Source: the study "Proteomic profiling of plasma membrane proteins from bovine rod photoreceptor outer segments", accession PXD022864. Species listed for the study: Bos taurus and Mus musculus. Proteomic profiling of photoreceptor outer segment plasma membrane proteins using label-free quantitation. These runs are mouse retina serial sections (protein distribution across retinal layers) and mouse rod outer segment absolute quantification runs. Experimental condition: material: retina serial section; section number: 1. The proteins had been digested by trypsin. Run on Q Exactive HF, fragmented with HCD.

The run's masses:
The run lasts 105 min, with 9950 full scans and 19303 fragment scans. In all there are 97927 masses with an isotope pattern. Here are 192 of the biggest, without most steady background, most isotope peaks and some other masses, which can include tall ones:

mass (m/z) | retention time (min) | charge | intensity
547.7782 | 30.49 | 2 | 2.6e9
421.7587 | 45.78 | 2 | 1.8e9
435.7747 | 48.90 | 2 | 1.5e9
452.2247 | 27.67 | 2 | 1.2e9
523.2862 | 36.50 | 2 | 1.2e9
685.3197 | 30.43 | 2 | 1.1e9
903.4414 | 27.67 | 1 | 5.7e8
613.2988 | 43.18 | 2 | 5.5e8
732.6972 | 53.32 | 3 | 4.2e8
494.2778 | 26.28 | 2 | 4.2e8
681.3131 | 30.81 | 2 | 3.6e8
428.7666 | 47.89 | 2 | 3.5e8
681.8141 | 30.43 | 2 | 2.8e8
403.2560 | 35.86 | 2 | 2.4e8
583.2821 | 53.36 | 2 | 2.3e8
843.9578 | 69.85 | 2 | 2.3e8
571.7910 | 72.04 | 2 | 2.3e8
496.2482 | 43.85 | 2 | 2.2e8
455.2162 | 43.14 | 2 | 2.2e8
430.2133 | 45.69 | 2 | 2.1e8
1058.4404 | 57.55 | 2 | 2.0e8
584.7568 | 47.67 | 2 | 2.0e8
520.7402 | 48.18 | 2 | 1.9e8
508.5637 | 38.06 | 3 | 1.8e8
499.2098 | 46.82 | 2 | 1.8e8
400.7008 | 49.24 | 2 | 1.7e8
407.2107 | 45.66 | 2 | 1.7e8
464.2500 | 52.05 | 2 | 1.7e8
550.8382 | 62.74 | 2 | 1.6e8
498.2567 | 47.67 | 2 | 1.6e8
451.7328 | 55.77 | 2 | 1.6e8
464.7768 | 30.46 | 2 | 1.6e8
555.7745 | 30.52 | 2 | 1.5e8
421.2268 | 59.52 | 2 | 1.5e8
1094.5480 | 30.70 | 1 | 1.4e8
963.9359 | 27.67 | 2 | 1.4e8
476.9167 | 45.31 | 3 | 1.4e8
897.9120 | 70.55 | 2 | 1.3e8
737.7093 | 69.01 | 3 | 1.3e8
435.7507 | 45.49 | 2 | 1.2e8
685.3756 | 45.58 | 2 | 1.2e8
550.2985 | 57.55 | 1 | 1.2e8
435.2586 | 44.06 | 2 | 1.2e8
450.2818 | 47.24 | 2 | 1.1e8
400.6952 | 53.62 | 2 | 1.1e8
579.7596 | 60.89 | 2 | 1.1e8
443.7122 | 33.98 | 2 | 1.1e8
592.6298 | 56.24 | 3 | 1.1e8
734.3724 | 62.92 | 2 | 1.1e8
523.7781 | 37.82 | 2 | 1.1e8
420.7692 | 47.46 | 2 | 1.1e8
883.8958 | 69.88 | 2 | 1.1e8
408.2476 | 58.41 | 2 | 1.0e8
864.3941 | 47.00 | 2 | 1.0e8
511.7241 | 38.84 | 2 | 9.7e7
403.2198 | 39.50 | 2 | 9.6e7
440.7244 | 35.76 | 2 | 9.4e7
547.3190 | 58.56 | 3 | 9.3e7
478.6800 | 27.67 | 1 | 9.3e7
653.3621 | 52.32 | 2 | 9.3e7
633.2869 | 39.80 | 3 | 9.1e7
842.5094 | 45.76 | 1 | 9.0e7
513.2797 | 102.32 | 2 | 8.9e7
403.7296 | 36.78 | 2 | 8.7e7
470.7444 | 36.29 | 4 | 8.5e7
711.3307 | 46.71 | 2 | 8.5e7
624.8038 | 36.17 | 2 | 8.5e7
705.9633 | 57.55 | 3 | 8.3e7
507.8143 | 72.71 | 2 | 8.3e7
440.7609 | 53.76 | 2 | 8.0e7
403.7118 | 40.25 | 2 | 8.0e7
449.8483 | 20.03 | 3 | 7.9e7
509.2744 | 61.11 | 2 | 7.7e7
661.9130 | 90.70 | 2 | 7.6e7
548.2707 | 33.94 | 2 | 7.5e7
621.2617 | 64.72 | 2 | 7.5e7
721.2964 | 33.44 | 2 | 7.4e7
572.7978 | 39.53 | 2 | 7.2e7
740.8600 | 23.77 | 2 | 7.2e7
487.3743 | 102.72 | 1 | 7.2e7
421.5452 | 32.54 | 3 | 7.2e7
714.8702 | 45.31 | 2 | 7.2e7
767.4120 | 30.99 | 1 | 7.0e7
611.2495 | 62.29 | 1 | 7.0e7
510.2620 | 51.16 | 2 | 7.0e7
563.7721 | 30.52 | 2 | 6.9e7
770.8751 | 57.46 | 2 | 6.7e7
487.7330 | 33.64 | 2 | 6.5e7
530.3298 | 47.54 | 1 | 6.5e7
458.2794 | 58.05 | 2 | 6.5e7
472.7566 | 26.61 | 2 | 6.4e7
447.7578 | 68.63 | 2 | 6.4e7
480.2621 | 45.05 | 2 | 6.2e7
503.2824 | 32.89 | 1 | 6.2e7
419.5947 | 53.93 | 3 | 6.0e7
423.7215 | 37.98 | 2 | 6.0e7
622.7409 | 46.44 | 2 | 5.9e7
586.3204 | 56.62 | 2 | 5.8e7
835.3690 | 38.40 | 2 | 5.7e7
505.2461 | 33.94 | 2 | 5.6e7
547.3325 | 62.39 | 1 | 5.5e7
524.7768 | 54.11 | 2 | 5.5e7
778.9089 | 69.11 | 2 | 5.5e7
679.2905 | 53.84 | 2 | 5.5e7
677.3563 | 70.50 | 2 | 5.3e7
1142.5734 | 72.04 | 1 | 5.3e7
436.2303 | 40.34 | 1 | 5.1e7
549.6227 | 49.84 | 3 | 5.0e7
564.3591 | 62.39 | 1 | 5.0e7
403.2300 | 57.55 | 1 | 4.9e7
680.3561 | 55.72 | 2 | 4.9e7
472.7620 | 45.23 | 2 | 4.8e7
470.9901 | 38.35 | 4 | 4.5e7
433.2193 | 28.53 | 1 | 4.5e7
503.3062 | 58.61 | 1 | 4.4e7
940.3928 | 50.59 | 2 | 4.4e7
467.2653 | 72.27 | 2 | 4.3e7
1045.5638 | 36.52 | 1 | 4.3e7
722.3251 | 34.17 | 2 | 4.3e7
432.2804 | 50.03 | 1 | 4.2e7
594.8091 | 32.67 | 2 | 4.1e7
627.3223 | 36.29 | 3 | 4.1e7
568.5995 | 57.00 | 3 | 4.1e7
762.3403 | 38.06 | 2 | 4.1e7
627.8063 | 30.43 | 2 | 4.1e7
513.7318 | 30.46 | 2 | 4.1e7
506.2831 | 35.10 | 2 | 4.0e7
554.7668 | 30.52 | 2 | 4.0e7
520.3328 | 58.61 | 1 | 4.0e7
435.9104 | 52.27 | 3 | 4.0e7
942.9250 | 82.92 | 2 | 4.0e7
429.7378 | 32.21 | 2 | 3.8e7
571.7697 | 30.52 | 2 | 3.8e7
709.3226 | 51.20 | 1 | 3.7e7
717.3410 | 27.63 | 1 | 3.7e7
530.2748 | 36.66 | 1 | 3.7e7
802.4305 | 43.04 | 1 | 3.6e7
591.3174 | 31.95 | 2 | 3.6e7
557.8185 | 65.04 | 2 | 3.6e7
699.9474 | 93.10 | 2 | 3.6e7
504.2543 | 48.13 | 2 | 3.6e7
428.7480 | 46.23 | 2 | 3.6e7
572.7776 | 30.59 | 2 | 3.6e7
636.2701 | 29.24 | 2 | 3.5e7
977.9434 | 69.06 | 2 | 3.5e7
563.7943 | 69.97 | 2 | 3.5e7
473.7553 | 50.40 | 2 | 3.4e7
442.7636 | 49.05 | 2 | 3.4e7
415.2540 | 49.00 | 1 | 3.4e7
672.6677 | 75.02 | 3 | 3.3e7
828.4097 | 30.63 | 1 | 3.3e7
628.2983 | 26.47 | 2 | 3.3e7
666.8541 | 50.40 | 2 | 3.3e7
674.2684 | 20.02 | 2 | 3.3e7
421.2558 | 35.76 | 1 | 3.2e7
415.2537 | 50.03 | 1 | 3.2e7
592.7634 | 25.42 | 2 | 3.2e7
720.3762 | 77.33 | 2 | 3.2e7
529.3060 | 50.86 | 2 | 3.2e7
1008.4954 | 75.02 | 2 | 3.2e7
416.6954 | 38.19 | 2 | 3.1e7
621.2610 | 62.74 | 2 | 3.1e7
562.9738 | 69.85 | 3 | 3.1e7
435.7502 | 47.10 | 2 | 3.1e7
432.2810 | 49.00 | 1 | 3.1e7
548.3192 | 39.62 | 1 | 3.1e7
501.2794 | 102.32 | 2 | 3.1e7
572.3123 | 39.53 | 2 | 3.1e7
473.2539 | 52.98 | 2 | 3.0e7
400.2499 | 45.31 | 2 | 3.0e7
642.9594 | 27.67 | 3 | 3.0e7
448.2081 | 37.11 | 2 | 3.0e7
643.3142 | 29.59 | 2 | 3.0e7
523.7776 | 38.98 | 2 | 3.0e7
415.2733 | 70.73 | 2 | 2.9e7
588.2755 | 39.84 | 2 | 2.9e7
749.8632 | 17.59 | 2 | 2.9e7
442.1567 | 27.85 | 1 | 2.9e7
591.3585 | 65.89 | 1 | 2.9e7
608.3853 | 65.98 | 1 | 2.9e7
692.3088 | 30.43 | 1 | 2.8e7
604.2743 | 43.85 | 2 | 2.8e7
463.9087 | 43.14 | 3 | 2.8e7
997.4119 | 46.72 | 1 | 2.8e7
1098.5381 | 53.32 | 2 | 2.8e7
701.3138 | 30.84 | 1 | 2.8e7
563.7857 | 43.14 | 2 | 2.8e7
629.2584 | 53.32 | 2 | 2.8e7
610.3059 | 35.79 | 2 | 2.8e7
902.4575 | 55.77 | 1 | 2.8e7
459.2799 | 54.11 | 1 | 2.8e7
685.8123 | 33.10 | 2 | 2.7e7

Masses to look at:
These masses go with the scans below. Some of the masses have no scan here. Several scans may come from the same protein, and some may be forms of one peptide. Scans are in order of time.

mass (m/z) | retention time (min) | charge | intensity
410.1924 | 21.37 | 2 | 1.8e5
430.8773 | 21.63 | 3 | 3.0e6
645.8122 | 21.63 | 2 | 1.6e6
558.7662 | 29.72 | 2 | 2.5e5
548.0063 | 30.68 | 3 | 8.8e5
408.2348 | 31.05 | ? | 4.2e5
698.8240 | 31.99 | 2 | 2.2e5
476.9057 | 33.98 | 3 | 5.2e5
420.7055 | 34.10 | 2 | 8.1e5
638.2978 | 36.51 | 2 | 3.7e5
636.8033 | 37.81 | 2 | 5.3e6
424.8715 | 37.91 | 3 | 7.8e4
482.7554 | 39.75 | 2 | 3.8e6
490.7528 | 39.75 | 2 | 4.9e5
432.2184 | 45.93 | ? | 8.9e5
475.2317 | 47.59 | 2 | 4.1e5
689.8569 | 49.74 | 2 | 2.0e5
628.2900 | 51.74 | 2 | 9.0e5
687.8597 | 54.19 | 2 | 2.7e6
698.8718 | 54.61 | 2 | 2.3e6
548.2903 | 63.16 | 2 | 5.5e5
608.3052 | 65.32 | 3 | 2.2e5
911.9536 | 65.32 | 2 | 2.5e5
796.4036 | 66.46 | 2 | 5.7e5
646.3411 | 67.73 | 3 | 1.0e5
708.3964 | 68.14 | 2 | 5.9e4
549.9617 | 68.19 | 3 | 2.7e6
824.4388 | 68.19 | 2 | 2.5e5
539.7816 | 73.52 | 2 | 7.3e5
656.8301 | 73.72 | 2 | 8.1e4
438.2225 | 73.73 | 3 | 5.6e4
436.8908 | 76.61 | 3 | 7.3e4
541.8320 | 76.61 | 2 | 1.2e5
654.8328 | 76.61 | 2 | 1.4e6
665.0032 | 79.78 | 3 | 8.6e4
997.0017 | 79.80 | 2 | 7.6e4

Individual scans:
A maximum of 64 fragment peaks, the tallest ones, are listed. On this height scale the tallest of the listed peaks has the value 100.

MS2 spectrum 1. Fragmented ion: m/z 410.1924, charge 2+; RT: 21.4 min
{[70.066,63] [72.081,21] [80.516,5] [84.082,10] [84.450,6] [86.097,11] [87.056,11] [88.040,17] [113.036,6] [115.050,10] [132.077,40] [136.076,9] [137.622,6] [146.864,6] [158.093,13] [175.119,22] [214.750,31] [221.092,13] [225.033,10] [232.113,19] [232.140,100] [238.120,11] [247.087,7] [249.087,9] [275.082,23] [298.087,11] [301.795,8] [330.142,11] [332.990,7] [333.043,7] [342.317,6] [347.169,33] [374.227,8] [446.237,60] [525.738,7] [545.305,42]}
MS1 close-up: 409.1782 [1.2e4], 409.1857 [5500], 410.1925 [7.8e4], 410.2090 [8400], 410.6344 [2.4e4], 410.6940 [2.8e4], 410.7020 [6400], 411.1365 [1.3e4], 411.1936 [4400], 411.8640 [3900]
Annotated peaks: 72.081 V immonium, 87.056 a1, 88.040 D immonium, 158.093 y1-NH3, 175.119 y1, 232.140 y2, 247.087 a2, 275.082 b2, 330.142 y3-NH3, 347.169 y3, 446.237 y4, 545.305 y5
Sequence: NC[Carbamidomethyl]VVDGR (prob. 99%)
Source protein: Retinal guanylyl cyclase 1 (Gucy2e, P52785) (or a close relative)

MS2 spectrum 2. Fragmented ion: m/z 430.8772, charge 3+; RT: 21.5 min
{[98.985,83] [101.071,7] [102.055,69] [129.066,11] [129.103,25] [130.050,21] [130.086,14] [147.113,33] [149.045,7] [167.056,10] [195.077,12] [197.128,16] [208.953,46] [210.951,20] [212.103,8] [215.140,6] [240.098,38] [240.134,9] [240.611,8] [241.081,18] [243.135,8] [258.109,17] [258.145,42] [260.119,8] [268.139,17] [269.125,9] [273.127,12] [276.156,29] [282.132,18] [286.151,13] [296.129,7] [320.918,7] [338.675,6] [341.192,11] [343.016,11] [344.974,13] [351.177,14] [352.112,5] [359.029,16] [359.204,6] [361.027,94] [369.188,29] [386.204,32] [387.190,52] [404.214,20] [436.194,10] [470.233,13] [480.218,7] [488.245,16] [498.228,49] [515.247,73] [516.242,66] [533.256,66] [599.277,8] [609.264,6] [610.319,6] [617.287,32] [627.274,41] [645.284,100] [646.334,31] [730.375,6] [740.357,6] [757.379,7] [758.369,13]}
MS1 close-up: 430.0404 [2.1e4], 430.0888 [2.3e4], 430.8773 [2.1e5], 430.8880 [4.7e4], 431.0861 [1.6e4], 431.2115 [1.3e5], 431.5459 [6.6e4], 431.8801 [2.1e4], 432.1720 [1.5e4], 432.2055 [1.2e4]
Annotated peaks: 101.071 Q immonium, 102.055 a1, 129.103 y1-H2O, 130.086 y1-NH3, 147.113 y1, 215.140 EL-CO internal, 240.098 EQ-H2O internal, 243.135 EL internal, 258.109 EQ internal, 258.145 y2-H2O, 268.139 b2-H2O, 269.125 b2-NH3, 276.156 y2, 286.151 b2, 359.204 a3, 369.188 b3-H2O, 386.204 y3-H2O, 387.190 y3-NH3, 404.214 y3, 488.245 a4, 498.228 b4-H2O, 515.247 y4-H2O, 516.242 b4, 533.256 y4, 617.287 a5, 627.274 b5-H2O, 645.284 b5, 646.334 y5, 730.375 a6, 740.357 b6-H2O, 757.379 y6-H2O, 758.369 b6
Sequence: ERTEELEQEK (prob. 99%)
Source protein: Retinal guanylyl cyclase 1 (Gucy2e, P52785)

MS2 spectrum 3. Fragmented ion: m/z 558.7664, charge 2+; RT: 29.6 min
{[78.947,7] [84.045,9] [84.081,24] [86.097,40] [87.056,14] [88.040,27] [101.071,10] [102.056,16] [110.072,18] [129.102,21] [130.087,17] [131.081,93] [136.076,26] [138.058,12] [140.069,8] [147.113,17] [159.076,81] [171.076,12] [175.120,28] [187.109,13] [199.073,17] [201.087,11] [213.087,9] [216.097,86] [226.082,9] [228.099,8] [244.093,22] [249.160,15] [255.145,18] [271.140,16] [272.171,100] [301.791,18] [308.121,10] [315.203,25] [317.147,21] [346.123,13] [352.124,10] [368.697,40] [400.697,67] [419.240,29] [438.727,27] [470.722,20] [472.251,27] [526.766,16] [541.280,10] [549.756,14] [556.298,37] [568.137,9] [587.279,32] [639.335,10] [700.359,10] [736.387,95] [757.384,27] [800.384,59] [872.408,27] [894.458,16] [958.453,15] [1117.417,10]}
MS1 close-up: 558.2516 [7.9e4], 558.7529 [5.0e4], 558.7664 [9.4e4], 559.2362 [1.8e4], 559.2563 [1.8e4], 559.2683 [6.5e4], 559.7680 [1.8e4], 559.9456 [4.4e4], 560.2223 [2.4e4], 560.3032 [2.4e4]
Annotated peaks: 110.072 H immonium, 131.081 a2, 159.076 b2, 175.120 y1, 216.097 b3, 255.145 y2-NH3, 272.171 y2, 317.147 b4, 368.697 y6-CH4SO++, 400.697 y6++, 419.240 y3, 470.722 y8-H2O++, 526.766 precursor-CH4SO++, 549.756 precursor-H2O++, 556.298 y4, 639.335 y5-CH4SO, 736.387 y6-CH4SO, 800.384 y6, 894.458 y8-CH4SO, 958.453 y8
Sequence: SAGTPM[Oxidation]HFPR (prob. 99%)
Source protein: Retinal guanylyl cyclase 1 (Gucy2e, P52785)

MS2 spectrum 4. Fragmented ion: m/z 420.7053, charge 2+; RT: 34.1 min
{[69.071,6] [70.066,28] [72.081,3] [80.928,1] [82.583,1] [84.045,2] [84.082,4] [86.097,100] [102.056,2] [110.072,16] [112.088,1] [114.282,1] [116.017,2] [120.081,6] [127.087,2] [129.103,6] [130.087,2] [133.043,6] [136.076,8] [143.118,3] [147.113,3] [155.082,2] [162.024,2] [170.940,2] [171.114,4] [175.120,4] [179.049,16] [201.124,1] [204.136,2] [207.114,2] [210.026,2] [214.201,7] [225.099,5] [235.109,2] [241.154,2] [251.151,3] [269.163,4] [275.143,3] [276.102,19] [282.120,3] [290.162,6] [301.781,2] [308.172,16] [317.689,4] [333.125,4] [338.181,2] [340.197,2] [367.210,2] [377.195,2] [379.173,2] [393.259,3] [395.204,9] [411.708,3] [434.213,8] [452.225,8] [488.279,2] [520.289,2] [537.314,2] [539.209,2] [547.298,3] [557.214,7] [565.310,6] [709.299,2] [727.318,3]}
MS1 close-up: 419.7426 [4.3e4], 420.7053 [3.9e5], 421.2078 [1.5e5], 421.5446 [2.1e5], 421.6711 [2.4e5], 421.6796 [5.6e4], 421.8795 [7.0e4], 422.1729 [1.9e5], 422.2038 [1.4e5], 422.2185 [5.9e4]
Annotated peaks: 70.066 P immonium, 86.097 L/I immonium, 110.072 H immonium, 127.087 GP-CO internal, 133.043 C(cam) immonium, 143.118 a2, 155.082 GP internal, 171.114 b2, 179.049 y1, 225.099 HS internal, 251.151 LH internal, 276.102 y2, 282.120 HSG internal, 308.172 GLH internal, 333.125 y3, 338.181 LHS internal, 379.173 HSGP internal, 395.204 GLHS internal, 537.314 a6, 539.209 y5-H2O, 547.298 b6-H2O, 557.214 y5, 565.310 b6, 727.318 y7
Sequence: IGLHSGPC[Carbamidomethyl] (prob. 95%)
Source protein: Retinal guanylyl cyclase 1 (Gucy2e, P52785) (or a close relative)

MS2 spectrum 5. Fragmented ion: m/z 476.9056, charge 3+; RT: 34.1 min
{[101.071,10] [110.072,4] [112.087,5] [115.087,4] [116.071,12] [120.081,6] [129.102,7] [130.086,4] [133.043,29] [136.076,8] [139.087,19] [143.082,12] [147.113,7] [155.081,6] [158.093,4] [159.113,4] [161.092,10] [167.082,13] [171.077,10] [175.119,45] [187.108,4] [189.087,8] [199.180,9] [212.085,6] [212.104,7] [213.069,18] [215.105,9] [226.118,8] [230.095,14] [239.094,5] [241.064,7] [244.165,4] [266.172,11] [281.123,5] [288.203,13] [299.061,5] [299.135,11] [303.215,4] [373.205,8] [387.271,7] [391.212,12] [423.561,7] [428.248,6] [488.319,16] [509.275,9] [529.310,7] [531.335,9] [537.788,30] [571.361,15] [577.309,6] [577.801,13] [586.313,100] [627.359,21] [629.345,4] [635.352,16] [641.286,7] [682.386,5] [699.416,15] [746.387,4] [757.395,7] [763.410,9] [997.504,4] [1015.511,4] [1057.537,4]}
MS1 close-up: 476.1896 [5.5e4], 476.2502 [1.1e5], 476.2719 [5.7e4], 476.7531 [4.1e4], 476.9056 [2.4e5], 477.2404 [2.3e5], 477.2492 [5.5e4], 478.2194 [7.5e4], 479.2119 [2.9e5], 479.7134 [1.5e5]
Annotated peaks: 101.071 Q immonium, 112.087 R-NH3 immonium, 133.043 a1, 155.081 PG internal, 158.093 y1-NH3, 159.113 SV-CO internal, 175.119 y1, 187.108 SV internal, 212.104 PGG internal, 230.095 a2, 266.172 y4++, 299.135 PGGS internal, 391.212 y11+++, 423.561 y12+++, 428.248 y7-H2O++, 509.275 y9++, 531.335 y4, 537.788 y10++, 577.309 y11-H2O++, 577.801 y11-NH3++, 586.313 y11++, 757.395 y6-NH3, 1057.537 y10-NH3
Sequence: C[Carbamidomethyl]PPGGSVQDSLRR (prob. 90%)
Source protein: Retinal guanylyl cyclase 1 (Gucy2e, P52785)

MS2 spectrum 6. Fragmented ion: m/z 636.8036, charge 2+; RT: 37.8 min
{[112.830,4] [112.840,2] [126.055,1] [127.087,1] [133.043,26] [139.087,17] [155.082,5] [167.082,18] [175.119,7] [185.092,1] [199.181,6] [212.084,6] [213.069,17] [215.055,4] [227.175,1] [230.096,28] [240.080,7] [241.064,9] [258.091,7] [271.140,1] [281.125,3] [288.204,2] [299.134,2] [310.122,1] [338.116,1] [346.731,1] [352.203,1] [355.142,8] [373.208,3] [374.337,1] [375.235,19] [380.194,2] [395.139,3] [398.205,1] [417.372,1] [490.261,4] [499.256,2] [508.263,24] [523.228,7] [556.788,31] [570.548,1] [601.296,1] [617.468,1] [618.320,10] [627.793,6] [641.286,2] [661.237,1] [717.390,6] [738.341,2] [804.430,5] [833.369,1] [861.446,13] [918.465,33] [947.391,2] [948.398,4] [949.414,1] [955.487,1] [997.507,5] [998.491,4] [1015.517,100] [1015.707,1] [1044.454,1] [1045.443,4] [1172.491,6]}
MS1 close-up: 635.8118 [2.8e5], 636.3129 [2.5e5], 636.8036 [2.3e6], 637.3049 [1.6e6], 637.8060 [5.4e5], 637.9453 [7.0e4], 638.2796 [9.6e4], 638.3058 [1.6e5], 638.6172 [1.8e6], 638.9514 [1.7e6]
Against scan 5, the neutral mass is about 156.10 Da lighter. The peaks in common include that scan's y1. Moved by the same mass, divided by the ion's charge: scan 5's y4 to 375.235 (y3 here), y11++ to 508.263 (y10++ here).
Annotated peaks: 127.087 PG-CO internal, 133.043 a1, 155.082 PG internal, 175.119 y1, 230.096 a2, 240.080 b2-H2O, 258.091 b2, 288.204 y2, 299.134 PGGS internal, 355.142 b3, 375.235 y3, 398.205 PGGSV internal, 490.261 y4, 499.256 y10-H2O++, 508.263 y10++, 556.788 y11++, 601.296 y5-NH3, 618.320 y5, 627.793 precursor-H2O++, 717.390 y6, 861.446 y8, 918.465 y9, 997.507 y10-H2O, 998.491 y10-NH3, 1015.517 y10
Sequence: C[Carbamidomethyl]PPGGSVQDSLR (prob. 99%)
Source protein: Retinal guanylyl cyclase 1 (Gucy2e, P52785)

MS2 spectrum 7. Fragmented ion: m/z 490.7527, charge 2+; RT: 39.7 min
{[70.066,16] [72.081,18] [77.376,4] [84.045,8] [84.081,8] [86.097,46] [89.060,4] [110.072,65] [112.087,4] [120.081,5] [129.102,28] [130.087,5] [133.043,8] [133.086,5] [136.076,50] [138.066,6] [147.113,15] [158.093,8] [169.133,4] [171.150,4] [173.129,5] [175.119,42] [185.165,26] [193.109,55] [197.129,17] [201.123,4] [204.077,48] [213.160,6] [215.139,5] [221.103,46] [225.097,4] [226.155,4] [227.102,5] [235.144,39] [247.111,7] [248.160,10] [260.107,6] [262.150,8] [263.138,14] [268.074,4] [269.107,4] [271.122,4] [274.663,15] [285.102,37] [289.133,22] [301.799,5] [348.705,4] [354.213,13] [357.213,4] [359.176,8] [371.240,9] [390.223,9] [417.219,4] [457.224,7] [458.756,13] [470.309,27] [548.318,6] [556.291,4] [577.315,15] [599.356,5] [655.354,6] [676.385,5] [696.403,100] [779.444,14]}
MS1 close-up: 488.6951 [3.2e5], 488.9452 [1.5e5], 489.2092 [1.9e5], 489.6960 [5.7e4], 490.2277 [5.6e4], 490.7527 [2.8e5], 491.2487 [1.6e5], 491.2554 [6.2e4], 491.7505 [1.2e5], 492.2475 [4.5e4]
Annotated peaks: 70.066 P immonium, 72.081 V immonium, 84.045 E-H2O immonium, 110.072 H immonium, 112.087 R-NH3 immonium, 158.093 y1-NH3, 175.119 y1, 221.103 b2-CH4SO, 285.102 b2, 348.705 y6++, 354.213 y3-NH3, 371.240 y3, 458.756 precursor-CH4SO++, 470.309 y4, 599.356 y5, 696.403 y6, 779.444 y7-CH4SO
Sequence: HM[Oxidation]PEVPVR (prob. 99%)
Source protein: Retinal guanylyl cyclase 1 (Gucy2e, P52785) (or a close relative)

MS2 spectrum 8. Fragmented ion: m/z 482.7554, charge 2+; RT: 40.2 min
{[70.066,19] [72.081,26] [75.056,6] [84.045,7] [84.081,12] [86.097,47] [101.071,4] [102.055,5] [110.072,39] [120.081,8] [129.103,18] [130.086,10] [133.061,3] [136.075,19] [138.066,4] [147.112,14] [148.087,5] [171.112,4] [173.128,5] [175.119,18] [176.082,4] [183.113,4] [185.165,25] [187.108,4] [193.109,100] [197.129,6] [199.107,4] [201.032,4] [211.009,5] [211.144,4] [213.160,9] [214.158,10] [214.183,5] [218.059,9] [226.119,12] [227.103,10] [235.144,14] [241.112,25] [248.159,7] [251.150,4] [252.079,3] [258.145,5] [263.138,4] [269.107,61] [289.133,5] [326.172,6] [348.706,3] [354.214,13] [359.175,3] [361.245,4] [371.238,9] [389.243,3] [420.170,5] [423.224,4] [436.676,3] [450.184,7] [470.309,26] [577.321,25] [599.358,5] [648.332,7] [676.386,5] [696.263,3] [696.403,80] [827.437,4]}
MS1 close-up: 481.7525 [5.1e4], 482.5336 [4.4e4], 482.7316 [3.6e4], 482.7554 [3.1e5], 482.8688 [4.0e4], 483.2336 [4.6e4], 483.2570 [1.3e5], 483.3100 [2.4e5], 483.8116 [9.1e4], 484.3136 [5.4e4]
Relative to scan 7, this peptide measures about 15.99 Da lighter. The peaks in common include that scan's y1, y3, y4, y5, y6 and y6++. Moved by the same mass: scan 7's b2 to 269.107.
Annotated peaks: 70.066 P immonium, 72.081 V immonium, 84.045 E-H2O immonium, 102.055 E immonium, 110.072 H immonium, 175.119 y1, 241.112 a2, 269.107 b2, 326.172 PEV internal, 348.706 y6++, 354.214 y3-NH3, 371.238 y3, 423.224 PEVP internal, 470.309 y4, 599.358 y5, 696.403 y6, 827.437 y7
Sequence: HMPEVPVR (prob. 99%)
Source protein: Retinal guanylyl cyclase 1 (Gucy2e, P52785) (or a close relative)

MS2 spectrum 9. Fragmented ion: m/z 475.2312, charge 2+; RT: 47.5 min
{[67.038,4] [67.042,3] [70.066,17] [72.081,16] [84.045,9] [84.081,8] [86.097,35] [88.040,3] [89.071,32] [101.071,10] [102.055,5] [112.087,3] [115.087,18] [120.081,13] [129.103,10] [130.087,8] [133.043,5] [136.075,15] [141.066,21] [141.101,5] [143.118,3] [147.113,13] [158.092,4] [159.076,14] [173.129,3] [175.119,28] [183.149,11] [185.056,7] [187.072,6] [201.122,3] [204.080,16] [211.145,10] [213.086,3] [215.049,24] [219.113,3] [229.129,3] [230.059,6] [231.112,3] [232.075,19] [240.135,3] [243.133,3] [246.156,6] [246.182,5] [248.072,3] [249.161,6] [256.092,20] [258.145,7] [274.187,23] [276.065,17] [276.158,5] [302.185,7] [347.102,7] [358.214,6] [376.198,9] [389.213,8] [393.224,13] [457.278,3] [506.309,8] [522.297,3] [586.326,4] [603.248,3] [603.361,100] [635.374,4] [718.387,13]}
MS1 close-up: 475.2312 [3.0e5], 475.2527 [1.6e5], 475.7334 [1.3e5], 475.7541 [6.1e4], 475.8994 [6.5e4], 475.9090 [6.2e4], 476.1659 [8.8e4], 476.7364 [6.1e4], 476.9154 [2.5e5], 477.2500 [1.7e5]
Annotated peaks: 70.066 P immonium, 86.097 L/I immonium, 88.040 D immonium, 112.087 R-NH3 immonium, 120.081 F immonium, 133.043 C(cam) immonium, 158.092 y1-NH3, 175.119 y1, 183.149 PI-CO internal, 204.080 a2, 211.145 PI internal, 213.086 DP internal, 219.113 FA internal, 229.129 y2-NH3, 232.075 b2, 246.156 y2, 248.072 C[Carbamidomethyl]D-CO internal, 276.065 C[Carbamidomethyl]D internal, 302.185 y5++, 347.102 b3, 358.214 PIF internal, 376.198 y3-NH3, 393.224 y3, 506.309 y4, 603.361 y5, 718.387 y6
Sequence: AC[Carbamidomethyl]DPIFAR (prob. 99%)
Source protein: Retinal guanylyl cyclase 1 (Gucy2e, P52785) (or a close relative)

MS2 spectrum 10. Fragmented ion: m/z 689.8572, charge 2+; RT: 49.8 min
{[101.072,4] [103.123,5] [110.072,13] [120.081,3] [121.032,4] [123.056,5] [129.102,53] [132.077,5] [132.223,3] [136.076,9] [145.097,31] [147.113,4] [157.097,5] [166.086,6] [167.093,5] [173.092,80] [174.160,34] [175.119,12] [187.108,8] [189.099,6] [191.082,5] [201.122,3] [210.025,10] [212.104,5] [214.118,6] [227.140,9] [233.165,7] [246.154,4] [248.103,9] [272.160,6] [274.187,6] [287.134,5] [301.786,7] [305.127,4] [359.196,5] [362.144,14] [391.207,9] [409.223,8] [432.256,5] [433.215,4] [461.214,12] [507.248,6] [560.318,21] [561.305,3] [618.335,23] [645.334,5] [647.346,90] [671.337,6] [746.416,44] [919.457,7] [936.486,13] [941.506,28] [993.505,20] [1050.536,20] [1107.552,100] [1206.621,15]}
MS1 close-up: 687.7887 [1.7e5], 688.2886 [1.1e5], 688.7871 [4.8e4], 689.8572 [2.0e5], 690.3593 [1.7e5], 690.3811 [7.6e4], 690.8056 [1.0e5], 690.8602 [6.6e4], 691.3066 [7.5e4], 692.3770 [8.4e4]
Annotated peaks: 129.102 VG-CO internal, 145.097 a2, 157.097 VG internal, 173.092 b2, 175.119 y1, 187.108 VS internal, 214.118 VGG internal, 246.154 y2, 248.103 GW[Trp->Kynurenin] internal, 272.160 b3, 362.144 GGGW[Trp->Kynurenin] internal, 432.256 y4, 560.318 y6, 647.346 y7, 746.416 y8, 919.457 y9-NH3, 936.486 y9, 993.505 y10, 1050.536 y11, 1107.552 y12, 1206.621 y13
Sequence: TAVGGGW[Trp->Kynurenin]VSGASVAR (prob. 90%)
Source protein: Retinal guanylyl cyclase 1 (Gucy2e, P52785)

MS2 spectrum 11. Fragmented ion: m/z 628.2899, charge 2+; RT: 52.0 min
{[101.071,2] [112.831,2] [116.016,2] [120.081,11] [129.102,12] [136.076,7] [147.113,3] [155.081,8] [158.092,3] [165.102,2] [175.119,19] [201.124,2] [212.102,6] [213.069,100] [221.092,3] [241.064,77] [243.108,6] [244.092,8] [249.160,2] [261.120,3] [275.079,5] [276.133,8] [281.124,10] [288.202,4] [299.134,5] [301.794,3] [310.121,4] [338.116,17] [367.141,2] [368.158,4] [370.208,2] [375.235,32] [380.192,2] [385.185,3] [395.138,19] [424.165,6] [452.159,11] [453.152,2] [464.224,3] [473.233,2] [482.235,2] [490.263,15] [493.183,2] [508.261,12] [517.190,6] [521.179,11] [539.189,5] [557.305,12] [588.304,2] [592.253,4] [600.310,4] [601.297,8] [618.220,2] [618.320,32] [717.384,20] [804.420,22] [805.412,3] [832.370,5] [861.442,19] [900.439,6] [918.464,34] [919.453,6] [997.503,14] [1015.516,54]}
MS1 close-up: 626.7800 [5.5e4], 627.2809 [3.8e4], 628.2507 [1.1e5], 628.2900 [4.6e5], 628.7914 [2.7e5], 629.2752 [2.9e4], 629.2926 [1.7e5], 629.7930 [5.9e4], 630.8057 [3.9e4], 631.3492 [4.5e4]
Relative to scan 6, the neutral mass is about 17.03 Da lighter. Shared peaks include scan 6's y3, y4, y5, y6, y8, y9, y10 and y10++. Moved by the same mass: scan 6's b2 to 241.064, b3 to 338.116.
Annotated peaks: 101.071 Q immonium, 116.016 a1, 155.081 PG internal, 158.092 y1-NH3, 175.119 y1, 201.124 SL internal, 212.102 PGG internal, 213.069 a2, 241.064 b2, 244.092 QD internal, 288.202 y2, 299.134 PGGS internal, 310.121 a3, 338.116 b3, 367.141 a4, 375.235 y3, 395.138 b4, 424.165 a5, 452.159 b5, 473.233 y4-NH3, 490.263 y4, 508.261 y10++, 521.179 b6-H2O, 539.189 b6, 600.310 y5-H2O, 601.297 y5-NH3, 618.320 y5, 717.384 y6, 804.420 y7, 861.442 y8, 918.464 y9, 997.503 y10-H2O, 1015.516 y10
Sequence: C[Pyro-carbamidomethyl]PPGGSVQDSLR (prob. 75%)
Source protein: Retinal guanylyl cyclase 1 (Gucy2e, P52785), if the peptide is right

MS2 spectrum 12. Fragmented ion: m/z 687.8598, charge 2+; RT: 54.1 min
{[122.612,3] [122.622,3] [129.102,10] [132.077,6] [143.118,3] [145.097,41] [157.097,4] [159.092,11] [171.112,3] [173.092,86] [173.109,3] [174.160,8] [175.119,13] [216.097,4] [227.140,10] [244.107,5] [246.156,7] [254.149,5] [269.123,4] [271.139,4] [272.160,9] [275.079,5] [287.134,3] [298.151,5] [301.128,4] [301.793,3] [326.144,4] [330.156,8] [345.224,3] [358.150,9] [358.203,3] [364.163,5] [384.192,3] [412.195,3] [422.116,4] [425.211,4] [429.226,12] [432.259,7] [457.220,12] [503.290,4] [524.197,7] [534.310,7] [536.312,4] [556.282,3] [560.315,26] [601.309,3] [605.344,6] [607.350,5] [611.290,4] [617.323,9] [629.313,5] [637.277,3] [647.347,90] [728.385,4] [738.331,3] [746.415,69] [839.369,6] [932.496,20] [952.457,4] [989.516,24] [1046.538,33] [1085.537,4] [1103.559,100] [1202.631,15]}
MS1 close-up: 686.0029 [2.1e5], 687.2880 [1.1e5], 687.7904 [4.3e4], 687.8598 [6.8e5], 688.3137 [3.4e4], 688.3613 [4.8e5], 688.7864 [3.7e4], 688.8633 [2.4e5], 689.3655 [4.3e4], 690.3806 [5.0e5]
Against scan 10, this peptide measures about 3.99 Da lighter. Recurring here: that scan's b2, b3, y1, y2, y4, y6, y7 and y8. Shifted by that mass: that scan's y9 to 932.496, y10 to 989.516, y11 to 1046.538, y12 to 1103.559, y13 to 1202.631.
Annotated peaks: 129.102 VG-CO internal, 143.118 AV-CO internal, 145.097 a2, 157.097 VG internal, 159.092 W immonium, 171.112 AV internal, 173.092 b2, 175.119 y1, 216.097 SGA internal, 244.107 GW internal, 246.156 y2, 254.149 b3-H2O, 271.139 VGGG internal, 272.160 b3, 301.128 GGW internal, 345.224 y3, 358.150 GGGW internal, 425.211 b6-H2O, 432.259 y4, 503.290 y5, 560.315 y6, 611.290 b7-H2O, 647.347 y7, 746.415 y8, 932.496 y9, 989.516 y10, 1046.538 y11, 1103.559 y12, 1202.631 y13
Sequence: TAVGGGWVSGASVAR (prob. 99%)
Source protein: Retinal guanylyl cyclase 1 (Gucy2e, P52785)
Probably co-isolated: NC[Carbamidomethyl]M[Oxidation]LTTLC[Carbamidomethyl]C[Carbamidomethyl]GK, charge 2, m/z 687.29; its peaks: 275.079 b2, 364.163 y3, 422.116 b3, 524.197 y4, 637.277 y5, 738.331 y6, 952.457 y8

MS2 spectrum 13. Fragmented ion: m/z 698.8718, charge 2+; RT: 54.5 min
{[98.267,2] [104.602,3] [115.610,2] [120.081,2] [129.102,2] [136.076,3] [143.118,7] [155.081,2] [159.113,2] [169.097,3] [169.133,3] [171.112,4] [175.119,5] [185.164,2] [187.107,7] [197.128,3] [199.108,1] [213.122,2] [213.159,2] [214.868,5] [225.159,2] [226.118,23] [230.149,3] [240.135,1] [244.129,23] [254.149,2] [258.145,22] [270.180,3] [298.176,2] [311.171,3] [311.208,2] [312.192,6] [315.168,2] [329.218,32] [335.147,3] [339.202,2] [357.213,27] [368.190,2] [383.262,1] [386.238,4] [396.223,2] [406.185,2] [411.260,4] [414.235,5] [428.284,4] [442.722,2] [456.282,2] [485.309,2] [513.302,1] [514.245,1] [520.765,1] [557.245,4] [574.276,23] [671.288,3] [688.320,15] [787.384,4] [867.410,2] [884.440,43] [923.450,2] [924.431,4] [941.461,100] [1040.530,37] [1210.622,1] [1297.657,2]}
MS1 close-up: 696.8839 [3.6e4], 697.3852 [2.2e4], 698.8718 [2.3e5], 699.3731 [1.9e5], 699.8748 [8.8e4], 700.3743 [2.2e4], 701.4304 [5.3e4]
Annotated peaks: 143.118 GL-CO internal, 155.081 GP internal, 159.113 a2, 169.097 b2-H2O, 169.133 PV-CO internal, 171.112 GL internal, 175.119 y1, 185.164 LV-CO internal, 187.107 b2, 197.128 PV internal, 213.159 LV internal, 226.118 b3-H2O, 240.135 PAA internal, 244.129 b3, 254.149 VGP internal, 258.145 SGL internal, 270.180 GLV internal, 311.171 PVN internal, 329.218 a4, 335.147 y2, 339.202 b4-H2O, 357.213 b4, 368.190 GPVN internal, 406.185 y3, 428.284 a5, 442.722 y8++, 456.282 b5, 485.309 a6, 513.302 b6, 520.765 y10++, 557.245 y5-NH3, 574.276 y5, 671.288 y6-NH3, 688.320 y6, 787.384 y7, 867.410 y8-NH3, 884.440 y8, 924.431 y9-NH3, 941.461 y9, 1040.530 y10, 1210.622 y12, 1297.657 y13
Sequence: VSGLVGPVNPAAC[Carbamidomethyl]R (prob. 99%)
Source protein: Retinal guanylyl cyclase 1 (Gucy2e, P52785) (or a close relative)

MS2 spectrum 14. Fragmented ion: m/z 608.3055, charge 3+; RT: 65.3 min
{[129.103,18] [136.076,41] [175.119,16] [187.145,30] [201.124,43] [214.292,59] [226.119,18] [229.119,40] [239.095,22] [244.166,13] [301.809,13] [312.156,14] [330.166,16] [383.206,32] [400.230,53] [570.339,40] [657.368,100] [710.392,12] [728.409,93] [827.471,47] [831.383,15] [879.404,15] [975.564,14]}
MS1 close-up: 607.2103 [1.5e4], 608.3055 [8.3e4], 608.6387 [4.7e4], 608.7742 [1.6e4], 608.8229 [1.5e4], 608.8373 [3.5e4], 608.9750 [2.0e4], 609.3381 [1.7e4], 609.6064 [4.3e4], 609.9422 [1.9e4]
Annotated peaks: 136.076 Y immonium, 175.119 y1, 201.124 a2, 226.119 PQ internal, 229.119 b2, 312.156 b3-H2O, 330.166 b3, 383.206 y3-NH3, 400.230 y3, 570.339 y5, 657.368 y6, 710.392 y7-H2O, 728.409 y7, 827.471 y8, 831.383 b8-H2O
Sequence: VETIGDAYM[Oxidation]VASGLPQR (prob. 99%)
Source protein: Retinal guanylyl cyclase 1 (Gucy2e, P52785) (or a close relative)

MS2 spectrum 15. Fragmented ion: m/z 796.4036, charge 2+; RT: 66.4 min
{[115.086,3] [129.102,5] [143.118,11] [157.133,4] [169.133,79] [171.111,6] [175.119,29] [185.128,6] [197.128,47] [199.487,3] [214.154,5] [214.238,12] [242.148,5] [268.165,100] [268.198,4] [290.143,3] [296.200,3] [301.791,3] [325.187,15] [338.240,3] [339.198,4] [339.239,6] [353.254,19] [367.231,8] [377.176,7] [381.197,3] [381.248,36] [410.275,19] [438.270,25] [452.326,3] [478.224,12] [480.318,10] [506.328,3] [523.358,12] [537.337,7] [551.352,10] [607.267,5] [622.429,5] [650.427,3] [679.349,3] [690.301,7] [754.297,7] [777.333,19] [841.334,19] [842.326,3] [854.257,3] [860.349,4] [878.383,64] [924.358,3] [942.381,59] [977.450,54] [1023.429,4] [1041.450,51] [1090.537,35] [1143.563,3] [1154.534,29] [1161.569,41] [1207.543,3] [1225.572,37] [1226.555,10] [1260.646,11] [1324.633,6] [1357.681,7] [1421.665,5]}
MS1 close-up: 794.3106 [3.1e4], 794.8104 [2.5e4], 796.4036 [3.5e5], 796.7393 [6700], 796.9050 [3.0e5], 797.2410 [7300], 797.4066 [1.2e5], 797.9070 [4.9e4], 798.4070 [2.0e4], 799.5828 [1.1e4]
Annotated peaks: 143.118 a2, 157.133 AL-CO internal, 169.133 PV-CO internal, 171.111 b2, 175.119 y1, 185.128 AL internal, 197.128 PV internal, 268.165 b3, 290.143 y2, 339.239 a4, 367.231 b4, 377.176 y3, 381.248 LPVA internal, 410.275 a5, 438.270 b5, 478.224 y4, 480.318 PVALV internal, 523.358 a6, 551.352 b6, 607.267 y5, 622.429 a7, 650.427 b7, 690.301 y6-CH4SO, 754.297 y6, 777.333 y7-CH4SO, 841.334 y7, 878.383 y8-CH4SO, 942.381 y8, 977.450 y9-CH4SO, 1023.429 y9-H2O, 1041.450 y9, 1090.537 y10-CH4SO, 1154.534 y10, 1161.569 y11-CH4SO, 1225.572 y11, 1260.646 y12-CH4SO, 1324.633 y12
Sequence: GLPVALVTSM[Oxidation]ETSDR (prob. 99%)
Source protein: Retinal guanylyl cyclase 1 (Gucy2e, P52785)

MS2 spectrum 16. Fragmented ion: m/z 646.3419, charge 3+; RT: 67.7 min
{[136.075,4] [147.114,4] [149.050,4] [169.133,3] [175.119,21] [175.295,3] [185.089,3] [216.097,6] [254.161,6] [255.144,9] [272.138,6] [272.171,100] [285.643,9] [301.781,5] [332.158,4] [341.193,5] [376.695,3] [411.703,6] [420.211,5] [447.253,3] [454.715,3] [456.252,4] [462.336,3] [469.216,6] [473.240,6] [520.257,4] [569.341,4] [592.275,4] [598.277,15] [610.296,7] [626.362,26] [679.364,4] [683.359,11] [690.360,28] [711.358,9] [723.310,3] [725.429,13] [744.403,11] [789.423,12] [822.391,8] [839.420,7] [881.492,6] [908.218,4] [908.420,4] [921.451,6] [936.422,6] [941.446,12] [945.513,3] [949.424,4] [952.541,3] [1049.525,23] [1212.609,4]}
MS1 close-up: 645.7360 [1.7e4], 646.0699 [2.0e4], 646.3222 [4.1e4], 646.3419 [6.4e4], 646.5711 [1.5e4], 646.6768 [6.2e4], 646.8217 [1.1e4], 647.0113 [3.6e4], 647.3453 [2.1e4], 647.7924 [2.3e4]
Annotated peaks: 175.119 y1, 254.161 y2-H2O, 255.144 y2-NH3, 272.171 y2, 411.703 b8++, 520.257 y4, 569.341 y5-CH4SO, 626.362 y6-CH4SO, 690.360 y6, 725.429 y7-CH4SO, 789.423 y7, 822.391 b8, 921.451 b9, 945.513 y9, 1049.525 b11
Sequence: IGLHSGPC[Carbamidomethyl]VAGVVGLTM[Oxidation]PR (prob. 99%)
Source protein: Retinal guanylyl cyclase 1 (Gucy2e, P52785) (or a close relative)

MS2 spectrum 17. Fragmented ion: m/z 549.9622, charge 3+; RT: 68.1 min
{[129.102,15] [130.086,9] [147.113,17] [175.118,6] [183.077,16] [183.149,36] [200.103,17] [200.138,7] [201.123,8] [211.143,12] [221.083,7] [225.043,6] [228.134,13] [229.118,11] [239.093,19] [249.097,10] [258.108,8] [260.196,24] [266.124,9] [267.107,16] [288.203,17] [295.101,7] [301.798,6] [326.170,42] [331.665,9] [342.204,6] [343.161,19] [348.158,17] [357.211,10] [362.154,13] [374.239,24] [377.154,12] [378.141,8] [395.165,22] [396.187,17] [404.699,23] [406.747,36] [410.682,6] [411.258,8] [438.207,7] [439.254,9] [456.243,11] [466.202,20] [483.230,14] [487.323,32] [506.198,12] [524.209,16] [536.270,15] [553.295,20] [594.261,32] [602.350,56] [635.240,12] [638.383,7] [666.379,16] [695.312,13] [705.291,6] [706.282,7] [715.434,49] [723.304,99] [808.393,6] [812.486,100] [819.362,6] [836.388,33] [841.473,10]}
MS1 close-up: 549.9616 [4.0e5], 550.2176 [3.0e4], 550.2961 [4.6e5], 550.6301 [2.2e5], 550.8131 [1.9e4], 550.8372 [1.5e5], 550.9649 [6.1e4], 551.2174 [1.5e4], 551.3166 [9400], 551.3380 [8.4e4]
Annotated peaks: 129.102 y1-H2O, 130.086 y1-NH3, 147.113 y1, 183.077 b2-NH3, 183.149 LP-CO internal, 200.103 b2, 200.138 LN-CO internal, 201.123 LD-CO internal, 211.143 LP internal, 228.134 LN internal, 229.118 LD internal, 249.097 EH-H2O internal, 258.108 QE internal, 260.196 y2, 266.124 HQ internal, 267.107 EH internal, 326.170 PLD internal, 342.204 LDL internal, 343.161 DLN internal, 357.211 y3-NH3, 362.154 b6++, 374.239 y3, 377.154 QEH-H2O internal, 395.165 QEH internal, 406.747 y7++, 438.207 a4, 439.254 LPLD internal, 456.243 LDLN internal, 466.202 b4, 487.323 y4, 524.209 EHQE internal, 553.295 PLDLN internal, 594.261 b5, 602.350 y5, 666.379 PLDLNL internal, 695.312 a6, 705.291 b6-H2O, 706.282 b6-NH3, 715.434 y6, 723.304 b6, 808.393 a7, 812.486 y7, 819.362 b7-NH3, 836.388 b7
Sequence: AQEHQELPLDLNLK (prob. 99%)
Source protein: Retinal guanylyl cyclase 1 (Gucy2e, P52785)

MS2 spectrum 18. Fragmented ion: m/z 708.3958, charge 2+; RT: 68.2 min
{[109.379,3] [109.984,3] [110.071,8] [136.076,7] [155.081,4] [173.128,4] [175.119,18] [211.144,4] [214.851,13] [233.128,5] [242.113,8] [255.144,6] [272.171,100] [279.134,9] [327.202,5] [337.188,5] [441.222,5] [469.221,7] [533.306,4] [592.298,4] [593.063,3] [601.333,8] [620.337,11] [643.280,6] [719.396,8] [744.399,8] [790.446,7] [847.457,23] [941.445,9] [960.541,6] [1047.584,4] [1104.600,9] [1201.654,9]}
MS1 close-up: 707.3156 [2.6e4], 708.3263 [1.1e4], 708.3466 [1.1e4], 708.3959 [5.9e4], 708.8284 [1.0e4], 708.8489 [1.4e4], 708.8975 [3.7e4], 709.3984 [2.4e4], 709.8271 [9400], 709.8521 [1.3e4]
Annotated peaks: 175.119 y1, 242.113 PGS internal, 533.306 y5, 601.333 y13++, 620.337 y6, 719.396 y7, 790.446 y8, 847.457 y9, 960.541 y10, 1047.584 y11, 1104.600 y12, 1201.654 y13
Sequence: LTPGSLGAVSSALSR (prob. 99%)
Source protein: Retinal guanylyl cyclase 1 (Gucy2e, P52785)

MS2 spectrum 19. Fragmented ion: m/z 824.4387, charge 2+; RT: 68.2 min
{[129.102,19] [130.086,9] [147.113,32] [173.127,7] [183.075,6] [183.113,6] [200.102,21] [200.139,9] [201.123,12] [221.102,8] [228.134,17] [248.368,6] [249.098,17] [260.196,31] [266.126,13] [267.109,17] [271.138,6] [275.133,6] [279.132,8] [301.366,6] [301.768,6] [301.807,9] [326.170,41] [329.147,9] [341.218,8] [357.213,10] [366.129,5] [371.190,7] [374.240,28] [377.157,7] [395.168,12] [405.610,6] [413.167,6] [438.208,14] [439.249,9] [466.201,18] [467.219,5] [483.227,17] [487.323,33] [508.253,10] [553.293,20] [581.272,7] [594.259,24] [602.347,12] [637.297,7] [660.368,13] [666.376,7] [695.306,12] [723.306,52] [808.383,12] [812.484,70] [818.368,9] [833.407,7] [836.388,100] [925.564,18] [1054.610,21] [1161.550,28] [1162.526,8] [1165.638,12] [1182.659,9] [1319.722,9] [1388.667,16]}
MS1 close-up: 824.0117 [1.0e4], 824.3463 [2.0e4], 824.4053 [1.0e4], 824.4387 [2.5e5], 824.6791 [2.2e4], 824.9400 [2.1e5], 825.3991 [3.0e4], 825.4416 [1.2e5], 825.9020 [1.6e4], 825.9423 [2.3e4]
Same neutral mass as scan 17, at another charge and at about the same time. Shared peaks include scan 17's b6, b7, y1, y2, y3, y4, y5 and y7.
Annotated peaks: 129.102 y1-H2O, 130.086 y1-NH3, 147.113 y1, 183.075 b2-NH3, 200.102 b2, 200.139 LN-CO internal, 228.134 LN internal, 249.098 EH-H2O internal, 260.196 y2, 266.126 HQ internal, 267.109 EH internal, 326.170 PLD internal, 329.147 b3, 341.218 LNL internal, 357.213 y3-NH3, 371.190 QEL internal, 374.240 y3, 377.157 QEH-H2O internal, 395.168 QEH internal, 438.208 a4, 466.201 b4, 467.219 b8++, 487.323 y4, 508.253 HQEL internal, 553.293 PLDLN internal, 581.272 b10++, 594.259 b5, 602.347 y5, 660.368 y11++, 666.376 PLDLNL internal, 695.306 a6, 723.306 b6, 812.484 y7, 818.368 b7-H2O, 836.388 b7, 925.564 y8, 1054.610 y9, 1161.550 b10, 1165.638 y10-NH3, 1182.659 y10, 1319.722 y11, 1388.667 b12
Sequence: AQEHQELPLDLNLK (prob. 99%)
Source protein: Retinal guanylyl cyclase 1 (Gucy2e, P52785)

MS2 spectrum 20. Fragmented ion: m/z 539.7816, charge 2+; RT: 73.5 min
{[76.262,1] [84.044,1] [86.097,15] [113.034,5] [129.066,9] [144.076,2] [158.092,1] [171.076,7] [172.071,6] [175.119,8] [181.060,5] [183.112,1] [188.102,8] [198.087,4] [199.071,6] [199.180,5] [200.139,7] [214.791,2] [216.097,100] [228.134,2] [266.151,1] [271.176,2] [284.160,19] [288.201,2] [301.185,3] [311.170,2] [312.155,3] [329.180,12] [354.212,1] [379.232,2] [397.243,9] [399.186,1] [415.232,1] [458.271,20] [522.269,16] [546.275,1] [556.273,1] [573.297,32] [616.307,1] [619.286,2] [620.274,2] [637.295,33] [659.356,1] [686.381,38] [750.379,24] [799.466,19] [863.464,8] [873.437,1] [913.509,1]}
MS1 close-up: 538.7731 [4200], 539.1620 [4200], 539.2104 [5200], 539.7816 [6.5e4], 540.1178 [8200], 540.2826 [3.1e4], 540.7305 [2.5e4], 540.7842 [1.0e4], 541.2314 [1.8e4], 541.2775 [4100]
Annotated peaks: 86.097 L/I immonium, 158.092 y1-NH3, 175.119 y1, 188.102 a2, 198.087 b2-H2O, 199.071 b2-NH3, 200.139 NI-CO internal, 216.097 b2, 228.134 NI internal, 271.176 y2-NH3, 288.201 y2, 301.185 a3, 311.170 b3-H2O, 312.155 b3-NH3, 329.180 b3, 458.271 y4-CH4SO, 522.269 y4, 573.297 y5-CH4SO, 619.286 y5-H2O, 620.274 y5-NH3, 637.295 y5, 686.381 y6-CH4SO, 750.379 y6, 799.466 y7-CH4SO, 863.464 y7, 913.509 y8-CH4SO
Sequence: TNIIDSM[Oxidation]LR (prob. 99%)
Source protein: Retinal guanylyl cyclase 1 (Gucy2e, P52785) (or a close relative)

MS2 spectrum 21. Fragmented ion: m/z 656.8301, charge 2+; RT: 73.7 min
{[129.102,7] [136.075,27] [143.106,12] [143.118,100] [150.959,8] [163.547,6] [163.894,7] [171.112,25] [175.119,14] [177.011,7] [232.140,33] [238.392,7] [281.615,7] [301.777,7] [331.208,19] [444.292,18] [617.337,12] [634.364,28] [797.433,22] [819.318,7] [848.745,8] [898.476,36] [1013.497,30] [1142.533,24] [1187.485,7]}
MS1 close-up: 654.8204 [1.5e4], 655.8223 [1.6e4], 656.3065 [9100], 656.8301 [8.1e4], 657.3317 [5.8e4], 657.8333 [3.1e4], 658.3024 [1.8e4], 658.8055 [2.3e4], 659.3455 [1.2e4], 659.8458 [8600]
Annotated peaks: 136.075 Y immonium, 143.118 a2, 171.112 b2, 175.119 y1, 232.140 y2, 331.208 y3, 444.292 y4, 617.337 y5-NH3, 634.364 y5, 797.433 y6, 898.476 y7, 1013.497 y8, 1142.533 y9
Sequence: GIEDTYW[Trp->Kynurenin]LVGR (prob. 90%)
Source protein: Retinal guanylyl cyclase 1 (Gucy2e, P52785)

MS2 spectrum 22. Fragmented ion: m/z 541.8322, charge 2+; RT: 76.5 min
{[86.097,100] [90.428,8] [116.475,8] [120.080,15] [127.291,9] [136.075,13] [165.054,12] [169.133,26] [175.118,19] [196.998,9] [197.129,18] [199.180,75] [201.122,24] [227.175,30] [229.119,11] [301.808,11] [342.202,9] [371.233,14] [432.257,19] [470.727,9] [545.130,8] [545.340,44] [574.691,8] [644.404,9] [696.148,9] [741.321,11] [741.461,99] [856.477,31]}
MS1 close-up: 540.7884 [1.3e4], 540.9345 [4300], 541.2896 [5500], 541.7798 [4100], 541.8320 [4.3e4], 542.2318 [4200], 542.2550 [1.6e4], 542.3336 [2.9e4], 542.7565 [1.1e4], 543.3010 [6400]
Annotated peaks: 86.097 L/I immonium, 169.133 PV-CO internal, 175.118 y1, 197.129 PV internal, 199.180 a2, 201.122 SL internal, 227.175 b2, 229.119 LD internal, 342.202 b3, 371.233 y7++, 432.257 y4, 545.340 y5, 644.404 y6, 741.461 y7, 856.477 y8
Sequence: LLDPVLGSLR (prob. 99%)
Source protein: Retinal guanylyl cyclase 1 (Gucy2e, P52785)

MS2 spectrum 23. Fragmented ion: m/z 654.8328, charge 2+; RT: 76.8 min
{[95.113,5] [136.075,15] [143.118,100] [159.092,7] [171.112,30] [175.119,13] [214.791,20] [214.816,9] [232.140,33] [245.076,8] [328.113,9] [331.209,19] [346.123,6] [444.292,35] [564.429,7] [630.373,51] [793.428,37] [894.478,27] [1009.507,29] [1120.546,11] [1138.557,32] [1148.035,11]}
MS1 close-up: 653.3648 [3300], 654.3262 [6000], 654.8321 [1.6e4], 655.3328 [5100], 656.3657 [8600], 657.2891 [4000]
Relative to scan 21, this peptide measures about 3.99 Da lighter. Recurring here: that scan's b2, y1, y2, y3 and y4. Moved by the same mass: that scan's y5 to 630.373, y6 to 793.428, y7 to 894.478, y8 to 1009.507, y9 to 1138.557.
Annotated peaks: 136.075 Y immonium, 143.118 a2, 159.092 W immonium, 171.112 b2, 175.119 y1, 232.140 y2, 245.076 ED internal, 328.113 EDT-H2O internal, 331.209 y3, 346.123 EDT internal, 444.292 y4, 630.373 y5, 793.428 y6, 894.478 y7, 1009.507 y8, 1120.546 y9-H2O, 1138.557 y9
Sequence: GIEDTYWLVGR (prob. 99%)
Source protein: Retinal guanylyl cyclase 1 (Gucy2e, P52785)

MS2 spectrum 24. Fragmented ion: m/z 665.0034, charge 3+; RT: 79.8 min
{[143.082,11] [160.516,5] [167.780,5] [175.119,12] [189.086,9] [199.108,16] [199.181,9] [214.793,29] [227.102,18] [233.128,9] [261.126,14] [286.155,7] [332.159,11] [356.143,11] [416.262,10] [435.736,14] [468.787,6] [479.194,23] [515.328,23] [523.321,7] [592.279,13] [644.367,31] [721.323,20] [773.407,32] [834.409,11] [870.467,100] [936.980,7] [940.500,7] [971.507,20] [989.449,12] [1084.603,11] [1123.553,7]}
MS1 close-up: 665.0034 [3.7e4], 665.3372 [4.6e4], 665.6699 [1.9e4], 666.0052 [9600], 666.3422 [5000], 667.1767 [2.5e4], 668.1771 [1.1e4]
Annotated peaks: 175.119 y1, 189.086 b2, 199.108 TP internal, 227.102 PE internal, 261.126 M[Oxidation]L internal, 286.155 y2-NH3, 332.159 PYA internal, 356.143 PEE internal, 416.262 y3, 435.736 y7++, 479.194 PYAM[Oxidation] internal, 515.328 y4, 592.279 PYAM[Oxidation]L internal, 644.367 y5, 721.323 PYAM[Oxidation]LE internal, 773.407 y6, 870.467 y7, 971.507 y8, 1084.603 y9, 1123.553 b10
Sequence: STPYAM[Oxidation]LELTPEEVIQR (prob. 99%)
Source protein: Retinal guanylyl cyclase 1 (Gucy2e, P52785)

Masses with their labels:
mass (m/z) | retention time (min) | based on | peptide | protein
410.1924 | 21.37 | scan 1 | NC[Carbamidomethyl]VVDGR | Gucy2e (or a close relative)
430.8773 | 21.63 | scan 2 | ERTEELEQEK | Gucy2e
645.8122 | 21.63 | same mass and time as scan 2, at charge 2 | ERTEELEQEK | Gucy2e
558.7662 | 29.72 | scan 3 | SAGTPM[Oxidation]HFPR | Gucy2e
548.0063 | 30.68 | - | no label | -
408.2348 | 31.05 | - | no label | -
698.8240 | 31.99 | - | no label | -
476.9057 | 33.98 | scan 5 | C[Carbamidomethyl]PPGGSVQDSLRR | Gucy2e
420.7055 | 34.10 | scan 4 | IGLHSGPC[Carbamidomethyl] | Gucy2e (or a close relative)
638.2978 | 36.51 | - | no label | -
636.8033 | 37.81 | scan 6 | C[Carbamidomethyl]PPGGSVQDSLR | Gucy2e
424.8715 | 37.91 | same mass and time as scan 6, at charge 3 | C[Carbamidomethyl]PPGGSVQDSLR | Gucy2e
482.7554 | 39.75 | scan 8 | HMPEVPVR | Gucy2e (or a close relative)
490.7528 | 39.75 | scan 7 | HM[Oxidation]PEVPVR | Gucy2e (or a close relative)
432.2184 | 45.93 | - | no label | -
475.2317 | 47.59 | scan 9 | AC[Carbamidomethyl]DPIFAR | Gucy2e (or a close relative)
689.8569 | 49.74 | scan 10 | TAVGGGW[Trp->Kynurenin]VSGASVAR | Gucy2e
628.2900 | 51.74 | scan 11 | C[Pyro-carbamidomethyl]PPGGSVQDSLR (uncertain) | Gucy2e, if the peptide is right
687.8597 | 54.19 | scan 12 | TAVGGGWVSGASVAR | Gucy2e
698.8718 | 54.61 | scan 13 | VSGLVGPVNPAAC[Carbamidomethyl]R | Gucy2e (or a close relative)
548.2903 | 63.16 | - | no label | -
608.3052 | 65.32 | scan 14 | VETIGDAYM[Oxidation]VASGLPQR | Gucy2e (or a close relative)
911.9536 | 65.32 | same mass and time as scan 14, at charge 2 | VETIGDAYM[Oxidation]VASGLPQR | Gucy2e (or a close relative)
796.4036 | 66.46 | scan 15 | GLPVALVTSM[Oxidation]ETSDR | Gucy2e
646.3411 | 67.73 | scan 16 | IGLHSGPC[Carbamidomethyl]VAGVVGLTM[Oxidation]PR | Gucy2e (or a close relative)
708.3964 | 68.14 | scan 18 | LTPGSLGAVSSALSR | Gucy2e
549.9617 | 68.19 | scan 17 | AQEHQELPLDLNLK | Gucy2e
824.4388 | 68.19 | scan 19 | AQEHQELPLDLNLK | Gucy2e
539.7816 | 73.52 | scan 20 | TNIIDSM[Oxidation]LR | Gucy2e (or a close relative)
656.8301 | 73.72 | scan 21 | GIEDTYW[Trp->Kynurenin]LVGR | Gucy2e
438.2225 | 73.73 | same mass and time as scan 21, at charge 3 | GIEDTYW[Trp->Kynurenin]LVGR | Gucy2e
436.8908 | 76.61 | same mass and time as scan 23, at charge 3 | GIEDTYWLVGR | Gucy2e
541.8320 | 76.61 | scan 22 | LLDPVLGSLR | Gucy2e
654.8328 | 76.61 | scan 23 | GIEDTYWLVGR | Gucy2e
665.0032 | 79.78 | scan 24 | STPYAM[Oxidation]LELTPEEVIQR | Gucy2e
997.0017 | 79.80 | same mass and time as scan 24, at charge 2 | STPYAM[Oxidation]LELTPEEVIQR | Gucy2e

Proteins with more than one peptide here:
- Scans 1, 2, 3, 4, 5, 6, 7, 8, 9, 10, 12, 13, 14, 15, 16, 17, 18, 19, 20, 21, 22, 23 and 24: 19 peptides of Retinal guanylyl cyclase 1 (Gucy2e, P52785). These scans cover residues 66-73, 109-137, 212-226, 318-344, 369-383, 422-441, 674-680, 746-762, 817-825, 840-849, 927-943, 970-977, 980-998 and 1052-1062 of its 1108 residues. 8 of the peptides could also come from a close relative. Scan 11 may belong here too.